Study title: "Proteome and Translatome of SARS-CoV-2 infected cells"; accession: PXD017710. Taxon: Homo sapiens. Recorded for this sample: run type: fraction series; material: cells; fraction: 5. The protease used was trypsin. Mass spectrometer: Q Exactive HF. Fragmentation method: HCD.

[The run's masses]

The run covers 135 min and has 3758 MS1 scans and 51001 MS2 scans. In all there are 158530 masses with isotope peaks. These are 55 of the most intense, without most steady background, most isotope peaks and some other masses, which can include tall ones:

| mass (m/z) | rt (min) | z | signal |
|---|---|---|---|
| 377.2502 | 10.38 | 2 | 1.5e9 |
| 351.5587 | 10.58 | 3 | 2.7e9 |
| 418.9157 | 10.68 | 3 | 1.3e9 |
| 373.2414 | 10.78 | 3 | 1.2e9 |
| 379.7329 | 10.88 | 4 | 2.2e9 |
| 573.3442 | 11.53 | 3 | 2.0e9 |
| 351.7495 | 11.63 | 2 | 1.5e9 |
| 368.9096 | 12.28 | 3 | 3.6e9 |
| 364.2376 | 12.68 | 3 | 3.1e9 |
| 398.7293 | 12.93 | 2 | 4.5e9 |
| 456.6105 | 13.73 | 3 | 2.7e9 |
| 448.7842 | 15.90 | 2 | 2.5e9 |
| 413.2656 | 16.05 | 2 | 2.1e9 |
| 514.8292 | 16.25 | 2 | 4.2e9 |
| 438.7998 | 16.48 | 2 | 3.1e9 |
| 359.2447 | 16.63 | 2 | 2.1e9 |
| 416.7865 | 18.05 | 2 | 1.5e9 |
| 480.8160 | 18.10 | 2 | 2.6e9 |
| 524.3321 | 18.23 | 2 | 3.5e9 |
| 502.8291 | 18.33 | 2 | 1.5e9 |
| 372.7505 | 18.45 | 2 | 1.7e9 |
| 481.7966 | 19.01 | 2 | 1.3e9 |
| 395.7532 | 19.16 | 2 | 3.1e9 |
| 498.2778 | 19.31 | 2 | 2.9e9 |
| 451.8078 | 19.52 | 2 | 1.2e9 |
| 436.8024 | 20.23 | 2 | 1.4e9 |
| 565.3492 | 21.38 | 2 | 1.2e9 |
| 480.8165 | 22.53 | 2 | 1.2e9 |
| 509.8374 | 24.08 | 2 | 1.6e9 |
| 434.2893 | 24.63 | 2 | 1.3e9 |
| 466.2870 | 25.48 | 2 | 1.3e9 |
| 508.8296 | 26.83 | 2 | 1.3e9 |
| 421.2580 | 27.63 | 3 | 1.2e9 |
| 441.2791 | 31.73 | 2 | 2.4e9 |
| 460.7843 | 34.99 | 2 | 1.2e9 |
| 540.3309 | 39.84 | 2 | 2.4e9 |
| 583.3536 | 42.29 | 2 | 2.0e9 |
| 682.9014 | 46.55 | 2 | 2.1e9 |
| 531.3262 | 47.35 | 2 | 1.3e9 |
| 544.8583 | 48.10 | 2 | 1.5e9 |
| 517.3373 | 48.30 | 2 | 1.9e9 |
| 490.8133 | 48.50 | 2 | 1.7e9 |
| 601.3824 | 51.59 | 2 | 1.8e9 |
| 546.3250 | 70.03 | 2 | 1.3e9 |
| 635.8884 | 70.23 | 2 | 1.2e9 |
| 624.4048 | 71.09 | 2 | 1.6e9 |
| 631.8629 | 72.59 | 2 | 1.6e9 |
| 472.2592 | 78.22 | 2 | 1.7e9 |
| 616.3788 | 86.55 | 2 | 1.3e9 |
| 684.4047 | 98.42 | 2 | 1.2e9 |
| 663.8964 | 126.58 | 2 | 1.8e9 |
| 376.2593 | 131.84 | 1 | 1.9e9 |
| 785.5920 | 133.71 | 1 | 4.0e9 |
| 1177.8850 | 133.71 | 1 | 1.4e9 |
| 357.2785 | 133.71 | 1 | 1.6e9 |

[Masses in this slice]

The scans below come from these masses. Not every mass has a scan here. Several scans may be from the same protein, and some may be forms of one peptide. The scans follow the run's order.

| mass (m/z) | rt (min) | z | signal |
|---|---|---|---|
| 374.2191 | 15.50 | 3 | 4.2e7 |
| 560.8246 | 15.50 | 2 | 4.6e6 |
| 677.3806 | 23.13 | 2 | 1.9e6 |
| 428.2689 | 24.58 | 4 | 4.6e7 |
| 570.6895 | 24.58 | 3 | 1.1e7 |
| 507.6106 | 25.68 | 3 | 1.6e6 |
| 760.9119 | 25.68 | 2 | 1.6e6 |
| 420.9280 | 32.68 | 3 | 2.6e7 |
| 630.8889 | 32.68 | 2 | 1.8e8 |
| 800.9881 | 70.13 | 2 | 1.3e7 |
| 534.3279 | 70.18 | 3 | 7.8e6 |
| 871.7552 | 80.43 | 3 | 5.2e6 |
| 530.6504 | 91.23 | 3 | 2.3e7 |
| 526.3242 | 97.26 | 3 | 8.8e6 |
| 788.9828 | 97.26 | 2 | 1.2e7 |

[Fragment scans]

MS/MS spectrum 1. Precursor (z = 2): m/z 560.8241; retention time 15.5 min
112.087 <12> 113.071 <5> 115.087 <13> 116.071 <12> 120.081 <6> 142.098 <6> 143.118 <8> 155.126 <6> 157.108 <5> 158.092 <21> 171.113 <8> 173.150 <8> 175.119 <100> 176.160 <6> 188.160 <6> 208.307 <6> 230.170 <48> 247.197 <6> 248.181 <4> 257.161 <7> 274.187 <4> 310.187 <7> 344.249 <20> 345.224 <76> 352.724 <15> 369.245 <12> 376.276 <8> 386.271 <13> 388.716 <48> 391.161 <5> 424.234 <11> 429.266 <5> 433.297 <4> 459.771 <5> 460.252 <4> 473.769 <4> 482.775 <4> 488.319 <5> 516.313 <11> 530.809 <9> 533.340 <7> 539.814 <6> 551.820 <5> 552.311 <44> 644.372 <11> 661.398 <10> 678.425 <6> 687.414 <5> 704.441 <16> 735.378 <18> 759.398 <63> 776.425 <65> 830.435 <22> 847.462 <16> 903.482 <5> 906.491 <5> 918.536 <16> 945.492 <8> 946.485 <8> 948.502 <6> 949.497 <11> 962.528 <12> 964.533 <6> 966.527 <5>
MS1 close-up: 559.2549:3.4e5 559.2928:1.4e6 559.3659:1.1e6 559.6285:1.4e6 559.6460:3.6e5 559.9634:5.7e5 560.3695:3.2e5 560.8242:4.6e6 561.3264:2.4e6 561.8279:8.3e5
Call: (tmt)-RFQDAVR [confident]
Source protein: ATP-dependent 6-phosphofructokinase, platelet type (PFKP, Q01813)
Explained peaks: 175.119 y1; 345.224 y3; 776.425 b4; 759.398 b4-NH3; 230.170 intact tag; 388.716 b4^2; 552.311 precursor-NH3^2; 830.435 b5-NH3; 158.092 y1-NH3; 735.378 y6; 847.462 b5; 386.271 b1; 112.087 immonium R-NH3; 424.234 b5^2; 516.313 b2-NH3; 644.372 b3-NH3; 661.398 b3; 143.118 internal AV-CO; 171.113 internal AV; 533.340 b2; 257.161 y2-NH3; 120.081 immonium F; 391.161 internal FQD; 551.820 precursor-H2O^2; 157.108 y1-H2O; 460.252 y4; 274.187 y2; 473.769 b6^2

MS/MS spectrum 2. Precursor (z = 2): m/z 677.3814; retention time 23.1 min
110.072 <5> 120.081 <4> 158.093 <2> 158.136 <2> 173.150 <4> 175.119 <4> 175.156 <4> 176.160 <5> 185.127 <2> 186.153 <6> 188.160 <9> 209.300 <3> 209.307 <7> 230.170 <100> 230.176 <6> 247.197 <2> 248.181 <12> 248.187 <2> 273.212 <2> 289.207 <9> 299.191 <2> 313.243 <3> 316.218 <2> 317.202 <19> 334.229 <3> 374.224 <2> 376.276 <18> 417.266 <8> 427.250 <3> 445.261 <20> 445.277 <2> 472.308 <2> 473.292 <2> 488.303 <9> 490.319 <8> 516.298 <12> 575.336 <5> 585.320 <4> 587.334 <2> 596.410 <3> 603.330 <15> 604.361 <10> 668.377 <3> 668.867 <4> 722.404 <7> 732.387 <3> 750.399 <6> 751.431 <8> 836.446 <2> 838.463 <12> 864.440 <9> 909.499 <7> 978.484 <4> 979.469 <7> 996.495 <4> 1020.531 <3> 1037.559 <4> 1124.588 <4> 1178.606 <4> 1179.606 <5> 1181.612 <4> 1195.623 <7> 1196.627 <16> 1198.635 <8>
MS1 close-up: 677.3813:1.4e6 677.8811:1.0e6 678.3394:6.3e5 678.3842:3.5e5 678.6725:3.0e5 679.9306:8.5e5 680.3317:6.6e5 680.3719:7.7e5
Call: (tmt)-SQASFNNK(tmt) [confident]
Source protein: Transcription factor 20 (TCF20, Q9UGU0)
Explained peaks: 230.170 intact tag; 445.261 b2; 317.202 b1; 376.276 y1; 603.330 b4; 838.463 y5; 516.298 b3; 604.361 y3; 488.303 a3; 864.440 b6; 289.207 a1; 490.319 y2; 417.266 a2; 751.431 y4; 722.404 a5; 909.499 y6; 750.399 b5; 575.336 a4; 668.867 precursor-NH3^2; 978.484 b7; 120.081 immonium F; 585.320 b4-H2O; 1037.559 y7; 732.387 b5-H2O; 427.250 b2-H2O; 668.377 precursor-H2O^2; 1020.531 y7-NH3; 836.446 a6; 587.334 y3-NH3; 473.292 y2-NH3; 472.308 y2-H2O

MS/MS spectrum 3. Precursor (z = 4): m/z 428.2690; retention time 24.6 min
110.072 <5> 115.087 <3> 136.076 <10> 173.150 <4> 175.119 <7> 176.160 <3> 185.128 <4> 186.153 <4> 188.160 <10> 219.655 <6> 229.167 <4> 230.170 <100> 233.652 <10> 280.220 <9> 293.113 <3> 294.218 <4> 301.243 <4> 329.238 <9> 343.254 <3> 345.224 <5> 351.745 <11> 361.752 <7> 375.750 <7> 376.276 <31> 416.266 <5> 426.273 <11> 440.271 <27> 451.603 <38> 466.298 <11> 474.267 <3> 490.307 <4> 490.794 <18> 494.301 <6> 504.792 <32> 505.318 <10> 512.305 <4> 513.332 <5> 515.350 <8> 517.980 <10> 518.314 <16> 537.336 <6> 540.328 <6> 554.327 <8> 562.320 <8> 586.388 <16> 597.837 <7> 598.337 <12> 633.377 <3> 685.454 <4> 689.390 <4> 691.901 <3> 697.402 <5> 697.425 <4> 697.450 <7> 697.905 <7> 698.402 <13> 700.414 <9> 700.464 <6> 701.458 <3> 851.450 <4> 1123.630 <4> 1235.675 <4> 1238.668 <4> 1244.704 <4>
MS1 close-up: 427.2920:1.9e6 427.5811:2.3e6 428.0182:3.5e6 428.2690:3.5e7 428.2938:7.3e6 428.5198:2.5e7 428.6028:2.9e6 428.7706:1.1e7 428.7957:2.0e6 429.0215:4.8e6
Call: (tmt)-K(tmt)YEEVARK(tmt) [confident]
Source protein: Tropomyosin alpha-3 chain (TPM3, P06753) (or a close relative)
Explained peaks: 230.170 intact tag; 504.792 b4^2; 376.276 y1; 440.271 b3^2; 586.388 y3-NH3; 351.745 y4^2; 136.076 immonium Y; 562.320 y7^2; 554.327 b5^2; 515.350 y2-NH3; 375.750 b2^2; 416.266 y5^2; 685.454 y4-NH3; 294.218 b1^2; 1123.630 y7

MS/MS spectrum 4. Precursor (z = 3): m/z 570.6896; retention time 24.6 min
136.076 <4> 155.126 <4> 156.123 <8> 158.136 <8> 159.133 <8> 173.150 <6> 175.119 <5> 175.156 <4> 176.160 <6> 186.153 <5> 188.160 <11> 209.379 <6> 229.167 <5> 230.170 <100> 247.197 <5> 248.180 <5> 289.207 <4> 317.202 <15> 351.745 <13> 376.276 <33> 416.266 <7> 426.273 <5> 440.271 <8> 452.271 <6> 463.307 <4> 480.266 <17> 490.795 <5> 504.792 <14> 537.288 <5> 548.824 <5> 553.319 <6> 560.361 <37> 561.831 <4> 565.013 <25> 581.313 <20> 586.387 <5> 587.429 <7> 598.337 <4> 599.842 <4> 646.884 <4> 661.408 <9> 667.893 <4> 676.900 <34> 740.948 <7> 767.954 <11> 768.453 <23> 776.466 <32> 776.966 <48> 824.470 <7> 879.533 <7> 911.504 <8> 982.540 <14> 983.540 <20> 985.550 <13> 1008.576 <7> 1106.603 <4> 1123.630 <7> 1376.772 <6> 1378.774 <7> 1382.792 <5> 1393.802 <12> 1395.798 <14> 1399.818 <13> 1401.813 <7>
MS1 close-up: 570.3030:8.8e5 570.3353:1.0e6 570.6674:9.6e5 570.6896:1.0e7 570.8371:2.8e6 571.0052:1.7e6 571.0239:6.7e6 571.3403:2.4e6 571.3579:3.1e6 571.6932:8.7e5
The same neutral mass as scan 3, in a different charge state and at about the same time. Recurring here: that scan's b3^2, b4^2, y1, y4^2, y5^2 and y7.
Call: (tmt)-K(tmt)YEEVARK(tmt) [probable]
Source protein: Tropomyosin alpha-3 chain (TPM3, P06753) (or a close relative)
Explained peaks: 230.170 intact tag; 376.276 y1; 565.013 precursor-NH3^3; 504.792 b4^2; 351.745 y4^2; 440.271 b3^2; 587.429 b1; 1123.630 y7; 1008.576 b4; 416.266 y5^2; 879.533 b3; 553.319 y7-H2O^2; 586.387 y3-NH3; 136.076 immonium Y; 667.893 b7^2; 1106.603 y7-NH3

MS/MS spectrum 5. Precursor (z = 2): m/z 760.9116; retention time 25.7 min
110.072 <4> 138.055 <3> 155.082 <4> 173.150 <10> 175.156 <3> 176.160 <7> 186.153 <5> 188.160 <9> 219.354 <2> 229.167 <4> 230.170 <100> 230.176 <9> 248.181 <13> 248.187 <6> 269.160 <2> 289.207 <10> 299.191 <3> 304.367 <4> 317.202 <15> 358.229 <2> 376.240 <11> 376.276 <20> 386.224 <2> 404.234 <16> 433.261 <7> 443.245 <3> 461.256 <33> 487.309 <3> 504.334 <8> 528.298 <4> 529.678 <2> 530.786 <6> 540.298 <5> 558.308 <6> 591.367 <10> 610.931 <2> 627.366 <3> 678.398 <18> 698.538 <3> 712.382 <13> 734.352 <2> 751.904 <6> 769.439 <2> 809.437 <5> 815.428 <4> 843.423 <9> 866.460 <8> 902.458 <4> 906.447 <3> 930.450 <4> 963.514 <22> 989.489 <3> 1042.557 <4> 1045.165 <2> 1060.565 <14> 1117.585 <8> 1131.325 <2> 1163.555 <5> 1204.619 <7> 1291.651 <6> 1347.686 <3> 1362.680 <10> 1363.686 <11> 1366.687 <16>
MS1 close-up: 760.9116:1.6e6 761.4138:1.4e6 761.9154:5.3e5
Call: (tmt)-SSGPPGMSSQK(tmt) [confident]
Source protein: Transcription factor 20 (TCF20, Q9UGU0)
Explained peaks: 230.170 intact tag; 461.256 b3; 963.514 y7; 376.276 y1; 678.398 y4; 404.234 b2; 317.202 b1; 1060.565 y8; 712.382 b6; 376.240 a2; 591.367 y3; 289.207 a1; 843.423 b7; 504.334 y2; 866.460 y6; 1117.585 y9; 1204.619 y10; 433.261 a3; 751.904 precursor-H2O^2; 558.308 b4; 530.786 y8^2; 540.298 b4-H2O; 809.437 y5; 155.082 internal GP; 815.428 a7; 930.450 b8; 1042.557 y8-H2O; 902.458 a8; 443.245 b3-H2O; 487.309 y2-NH3; 386.224 b2-H2O

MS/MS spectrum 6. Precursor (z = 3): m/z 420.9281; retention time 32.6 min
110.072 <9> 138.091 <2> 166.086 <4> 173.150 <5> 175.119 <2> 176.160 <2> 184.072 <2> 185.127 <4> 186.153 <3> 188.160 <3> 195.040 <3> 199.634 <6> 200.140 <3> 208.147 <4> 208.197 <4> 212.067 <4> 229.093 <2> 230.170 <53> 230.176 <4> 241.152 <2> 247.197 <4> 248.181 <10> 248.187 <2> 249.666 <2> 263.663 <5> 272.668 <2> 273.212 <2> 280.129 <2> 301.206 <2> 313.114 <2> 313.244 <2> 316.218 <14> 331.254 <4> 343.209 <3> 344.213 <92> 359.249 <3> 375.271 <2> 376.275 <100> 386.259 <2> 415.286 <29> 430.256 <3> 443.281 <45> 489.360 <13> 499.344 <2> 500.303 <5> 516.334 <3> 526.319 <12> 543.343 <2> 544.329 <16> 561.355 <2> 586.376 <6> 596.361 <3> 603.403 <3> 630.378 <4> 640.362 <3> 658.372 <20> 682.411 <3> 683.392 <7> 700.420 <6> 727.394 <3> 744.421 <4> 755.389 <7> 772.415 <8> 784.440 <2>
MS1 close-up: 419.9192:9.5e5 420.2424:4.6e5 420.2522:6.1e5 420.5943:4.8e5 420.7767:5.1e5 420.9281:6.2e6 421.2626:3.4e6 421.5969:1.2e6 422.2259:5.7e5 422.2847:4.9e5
Call: (tmt)-NVTNNLK(tmt) [confident]
Source protein: Tropomyosin alpha-3 chain (TPM3, P06753) (or a close relative)
Explained peaks: 376.275 y1; 344.213 b1; 230.170 intact tag; 443.281 b2; 415.286 a2; 658.372 b4; 544.329 b3; 316.218 a1; 489.360 y2; 526.319 b3-H2O; 772.415 b5; 755.389 b5-NH3; 586.376 y3-NH3; 700.420 y4-NH3; 630.378 a4; 744.421 a5; 603.403 y3; 359.249 y1-NH3; 640.362 b4-H2O; 516.334 a3; 229.093 internal NN

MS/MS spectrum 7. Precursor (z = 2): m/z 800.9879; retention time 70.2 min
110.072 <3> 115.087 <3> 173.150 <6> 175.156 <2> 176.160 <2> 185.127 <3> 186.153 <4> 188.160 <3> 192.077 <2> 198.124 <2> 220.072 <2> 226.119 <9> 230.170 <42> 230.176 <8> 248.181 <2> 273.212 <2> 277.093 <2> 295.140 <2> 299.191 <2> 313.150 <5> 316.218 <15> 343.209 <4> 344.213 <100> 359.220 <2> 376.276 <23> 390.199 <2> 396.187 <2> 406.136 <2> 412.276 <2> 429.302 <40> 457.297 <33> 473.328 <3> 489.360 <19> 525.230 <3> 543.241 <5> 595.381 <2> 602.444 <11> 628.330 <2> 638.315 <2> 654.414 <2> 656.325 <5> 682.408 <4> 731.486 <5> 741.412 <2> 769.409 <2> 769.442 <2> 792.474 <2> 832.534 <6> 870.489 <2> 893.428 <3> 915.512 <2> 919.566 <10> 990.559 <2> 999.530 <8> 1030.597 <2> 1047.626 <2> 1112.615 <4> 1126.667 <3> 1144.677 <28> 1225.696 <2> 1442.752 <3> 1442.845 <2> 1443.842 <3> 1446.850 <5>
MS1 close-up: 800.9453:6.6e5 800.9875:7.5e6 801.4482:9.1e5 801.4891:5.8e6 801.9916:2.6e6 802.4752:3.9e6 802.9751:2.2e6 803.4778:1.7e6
Call: (tmt)-NIPQSTEILK(tmt) [confident]
Source protein: Proteasome assembly chaperone 1 (PSMG1, O95456)
Explained peaks: 344.213 b1; 230.170 intact tag; 429.302 a2; 457.297 b2; 1144.677 y8; 376.276 y1; 489.360 y2; 316.218 a1; 602.444 y3; 919.566 y6; 226.119 internal PQ; 999.530 b7; 832.534 y5; 543.241 internal PQSTE; 313.150 internal PQS; 731.486 y4; 656.325 internal PQSTEI; 682.408 b4; 1112.615 b8; 1126.667 y8-H2O; 1030.597 y7-NH3; 1047.626 y7; 769.442 b5; 792.474 precursor-NH3^2; 870.489 b6; 654.414 a4; 198.124 internal PQ-CO; 295.140 internal PQS-H2O; 1225.696 b9

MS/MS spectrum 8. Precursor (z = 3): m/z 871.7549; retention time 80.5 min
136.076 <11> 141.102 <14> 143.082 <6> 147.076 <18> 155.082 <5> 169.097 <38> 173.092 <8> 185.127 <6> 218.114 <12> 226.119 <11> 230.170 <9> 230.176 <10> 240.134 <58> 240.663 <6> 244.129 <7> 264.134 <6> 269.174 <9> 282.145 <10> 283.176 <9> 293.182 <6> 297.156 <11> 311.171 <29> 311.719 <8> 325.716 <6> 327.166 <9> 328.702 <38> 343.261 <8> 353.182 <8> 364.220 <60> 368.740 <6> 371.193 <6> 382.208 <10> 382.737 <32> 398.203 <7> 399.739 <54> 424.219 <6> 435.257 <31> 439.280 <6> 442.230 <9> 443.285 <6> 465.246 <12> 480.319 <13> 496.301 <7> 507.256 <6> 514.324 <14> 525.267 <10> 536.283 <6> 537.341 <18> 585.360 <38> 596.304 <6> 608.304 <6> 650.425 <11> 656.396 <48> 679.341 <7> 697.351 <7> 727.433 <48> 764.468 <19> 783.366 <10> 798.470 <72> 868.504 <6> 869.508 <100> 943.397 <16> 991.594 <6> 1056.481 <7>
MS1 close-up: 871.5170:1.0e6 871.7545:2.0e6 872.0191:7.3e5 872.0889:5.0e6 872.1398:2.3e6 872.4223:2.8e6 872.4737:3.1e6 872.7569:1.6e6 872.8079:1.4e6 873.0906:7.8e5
Call: (tmt)-RGAAAAAAAM(ox)ASETSGHQ(deam)GYQGFR via the M+1 peak [possible]; (tmt)-RGAAAAAAAM(ox)ASETSGHQGYQ(deam)GFR via the M+1 peak [unlikely]
Source protein: Transcription factor 20 (TCF20, Q9UGU0), if the peptide is right
Explained peaks, taking the likeliest candidate: 869.508 b8; 798.470 b7; 364.220 b6^2; 399.739 b7^2; 727.433 b6; 656.396 b5; 328.702 b5^2; 585.360 b4; 435.257 b8^2; 943.397 y18^2; 514.324 b3; 136.076 immonium Y; 679.341 b13-NH3^2; 507.256 y4; 143.082 internal AA; 293.182 b4^2; 443.285 b2

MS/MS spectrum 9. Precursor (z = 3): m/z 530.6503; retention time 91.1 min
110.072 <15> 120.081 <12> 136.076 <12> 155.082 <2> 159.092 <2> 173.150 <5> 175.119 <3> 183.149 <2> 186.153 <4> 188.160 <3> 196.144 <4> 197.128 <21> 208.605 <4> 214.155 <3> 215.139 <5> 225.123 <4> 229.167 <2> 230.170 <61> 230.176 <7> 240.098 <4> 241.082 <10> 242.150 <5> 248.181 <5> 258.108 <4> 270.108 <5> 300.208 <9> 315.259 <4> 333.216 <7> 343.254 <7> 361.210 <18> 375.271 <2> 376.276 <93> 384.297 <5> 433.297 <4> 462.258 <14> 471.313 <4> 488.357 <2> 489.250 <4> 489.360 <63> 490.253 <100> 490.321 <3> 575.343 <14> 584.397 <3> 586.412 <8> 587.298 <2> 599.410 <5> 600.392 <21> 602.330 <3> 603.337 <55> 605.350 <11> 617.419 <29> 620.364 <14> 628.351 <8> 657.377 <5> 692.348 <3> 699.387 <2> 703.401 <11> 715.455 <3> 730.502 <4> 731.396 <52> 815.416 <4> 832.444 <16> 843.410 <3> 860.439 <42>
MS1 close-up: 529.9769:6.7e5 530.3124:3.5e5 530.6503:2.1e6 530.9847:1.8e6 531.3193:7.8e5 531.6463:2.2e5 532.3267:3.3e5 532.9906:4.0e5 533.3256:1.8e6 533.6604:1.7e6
Call: (tmt)-MELQEIQLK(tmt) [likely]; (tmt)-MEIQEIQLK(tmt) [unlikely]
Mass alone cannot separate the I and L versions.
Source protein: Tropomyosin alpha-3 chain (TPM3, P06753) (or a close relative)
Explained peaks, taking the likeliest candidate: 490.253 b2; 376.276 y1; 489.360 y2; 230.170 intact tag; 603.337 b3; 731.396 b4; 860.439 b5; 617.419 y3; 600.392 y3-NH3; 361.210 b1; 832.444 a5; 462.258 a2; 575.343 a3; 703.401 a4; 333.216 a1; 242.150 internal LQ; 599.410 y3-H2O; 730.502 y4; 258.108 internal QE; 240.098 internal QE-H2O; 843.410 b5-NH3; 214.155 internal LQ-CO

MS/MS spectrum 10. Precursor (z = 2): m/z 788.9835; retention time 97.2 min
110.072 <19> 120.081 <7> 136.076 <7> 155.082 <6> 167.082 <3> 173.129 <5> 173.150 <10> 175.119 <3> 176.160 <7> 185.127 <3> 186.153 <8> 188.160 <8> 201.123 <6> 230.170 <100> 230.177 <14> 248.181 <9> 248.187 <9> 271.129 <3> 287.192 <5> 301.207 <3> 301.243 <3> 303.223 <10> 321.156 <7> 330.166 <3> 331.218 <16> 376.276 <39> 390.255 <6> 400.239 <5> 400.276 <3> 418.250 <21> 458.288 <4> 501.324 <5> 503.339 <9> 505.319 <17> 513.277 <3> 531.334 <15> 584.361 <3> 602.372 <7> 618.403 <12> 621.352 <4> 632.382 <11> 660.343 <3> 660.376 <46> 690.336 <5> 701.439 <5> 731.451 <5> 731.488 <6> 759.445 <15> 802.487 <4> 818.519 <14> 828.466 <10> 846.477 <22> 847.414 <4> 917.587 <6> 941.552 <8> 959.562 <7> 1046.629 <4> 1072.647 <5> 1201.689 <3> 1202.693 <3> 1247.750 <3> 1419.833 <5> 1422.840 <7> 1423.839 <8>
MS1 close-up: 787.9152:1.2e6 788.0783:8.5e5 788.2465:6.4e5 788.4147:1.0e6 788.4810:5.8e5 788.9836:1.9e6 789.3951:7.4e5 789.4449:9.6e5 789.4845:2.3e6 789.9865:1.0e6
Call: (tmt)-TSLEVSLLEK(tmt) [confident]
Source protein: Proteasome assembly chaperone 1 (PSMG1, O95456)
Explained peaks: 230.170 intact tag; 660.376 b4; 376.276 y1; 846.477 b6; 418.250 b2; 505.319 y2; 331.218 b1; 759.445 b5; 531.334 b3; 818.519 y5; 618.403 y3; 632.382 a4; 303.223 a1; 828.466 b6-H2O; 503.339 a3; 941.552 b7-H2O; 959.562 b7; 731.488 y4; 201.123 internal SL; 917.587 y6; 390.255 a2; 1072.647 b8; 400.239 b2-H2O; 731.451 a5; 173.129 internal SL-CO; 1046.629 y7; 1202.693 b9 iso1; 1201.689 b9; 330.166 internal SLE

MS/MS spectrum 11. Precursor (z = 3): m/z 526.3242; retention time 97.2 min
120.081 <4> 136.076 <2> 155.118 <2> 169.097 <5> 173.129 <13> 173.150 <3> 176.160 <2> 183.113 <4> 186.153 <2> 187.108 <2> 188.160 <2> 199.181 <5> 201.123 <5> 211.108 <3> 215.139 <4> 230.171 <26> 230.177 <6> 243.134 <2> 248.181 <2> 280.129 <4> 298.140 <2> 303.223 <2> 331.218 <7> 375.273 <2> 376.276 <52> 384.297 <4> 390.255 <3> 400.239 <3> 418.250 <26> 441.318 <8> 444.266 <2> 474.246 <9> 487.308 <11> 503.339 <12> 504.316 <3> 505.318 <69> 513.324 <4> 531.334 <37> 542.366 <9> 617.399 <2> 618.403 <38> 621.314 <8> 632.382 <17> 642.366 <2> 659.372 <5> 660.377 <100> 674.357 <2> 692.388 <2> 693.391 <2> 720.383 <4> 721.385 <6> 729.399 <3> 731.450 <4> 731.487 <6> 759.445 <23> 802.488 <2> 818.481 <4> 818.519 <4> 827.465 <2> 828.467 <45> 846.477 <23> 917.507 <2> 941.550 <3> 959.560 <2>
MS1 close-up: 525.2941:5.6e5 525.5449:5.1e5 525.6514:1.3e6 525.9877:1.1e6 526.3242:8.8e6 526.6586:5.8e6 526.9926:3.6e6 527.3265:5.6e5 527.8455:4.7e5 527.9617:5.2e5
Same neutral mass as scan 10, at another charge and at about the same time. Shared peaks include scan 10's b5, b6, b7, y1, y2, y3, y4 and y5.
Call: (tmt)-TSLEVSLLEK(tmt) [confident]
Source protein: Proteasome assembly chaperone 1 (PSMG1, O95456)
Explained peaks: 660.377 b4; 505.318 y2; 376.276 y1; 828.467 b6-H2O; 618.403 y3; 531.334 b3; 230.171 intact tag; 418.250 b2; 846.477 b6; 759.445 b5; 632.382 a4; 173.129 internal SL-CO; 503.339 a3; 487.308 y2-H2O; 331.218 b1; 731.487 y4; 201.123 internal SL; 169.097 internal VS-H2O; 513.324 b3-H2O; 731.450 a5; 818.481 a6; 183.113 internal SL-H2O; 818.519 y5; 215.139 internal LE-CO; 400.239 b2-H2O; 390.255 a2; 941.550 b7-H2O; 303.223 a1; 187.108 internal VS; 959.560 b7; 243.134 internal LE; 642.366 b4-H2O

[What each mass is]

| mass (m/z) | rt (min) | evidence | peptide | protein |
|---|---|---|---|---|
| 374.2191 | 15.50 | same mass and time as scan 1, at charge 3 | (tmt)-RFQDAVR | PFKP |
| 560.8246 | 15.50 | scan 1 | (tmt)-RFQDAVR | PFKP |
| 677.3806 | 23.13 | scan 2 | (tmt)-SQASFNNK(tmt) | TCF20 |
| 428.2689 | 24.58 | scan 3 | (tmt)-K(tmt)YEEVARK(tmt) | TPM3 (or a close relative) |
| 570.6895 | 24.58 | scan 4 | (tmt)-K(tmt)YEEVARK(tmt) | TPM3 (or a close relative) |
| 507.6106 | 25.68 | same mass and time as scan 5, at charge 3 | (tmt)-SSGPPGMSSQK(tmt) | TCF20 |
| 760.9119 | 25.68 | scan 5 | (tmt)-SSGPPGMSSQK(tmt) | TCF20 |
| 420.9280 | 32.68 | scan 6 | (tmt)-NVTNNLK(tmt) | TPM3 (or a close relative) |
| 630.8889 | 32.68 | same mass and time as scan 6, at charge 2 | (tmt)-NVTNNLK(tmt) | TPM3 (or a close relative) |
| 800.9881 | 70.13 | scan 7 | (tmt)-NIPQSTEILK(tmt) | PSMG1 |
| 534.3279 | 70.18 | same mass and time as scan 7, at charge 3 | (tmt)-NIPQSTEILK(tmt) | PSMG1 |
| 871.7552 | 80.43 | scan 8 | (tmt)-RGAAAAAAAM(ox)ASETSGHQ(deam)GYQGFR via the M+1 peak (only a guess) | TCF20, if the peptide is right |
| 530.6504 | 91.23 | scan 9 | (tmt)-MELQEIQLK(tmt) (I or L uncertain) | TPM3 (or a close relative) |
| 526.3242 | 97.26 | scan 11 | (tmt)-TSLEVSLLEK(tmt) | PSMG1 |
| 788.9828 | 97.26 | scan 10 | (tmt)-TSLEVSLLEK(tmt) | PSMG1 |

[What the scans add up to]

- Scans 2 and 5: 2 peptides of Transcription factor 20 (TCF20, Q9UGU0). These scans cover residues 938-945 and 1200-1210 of its 1960 residues. Scan 8 may belong here too.
- Scans 3, 4, 6 and 9: 3 peptides of Tropomyosin alpha-3 chain (TPM3, P06753). These scans cover residues 142-150, 162-169 and 200-206 of its 285 residues. Each could also come from a close relative.
- Scans 7, 10 and 11: 2 peptides of Proteasome assembly chaperone 1 (PSMG1, O95456). These scans cover residues 56-65 and 265-274 of its 288 residues.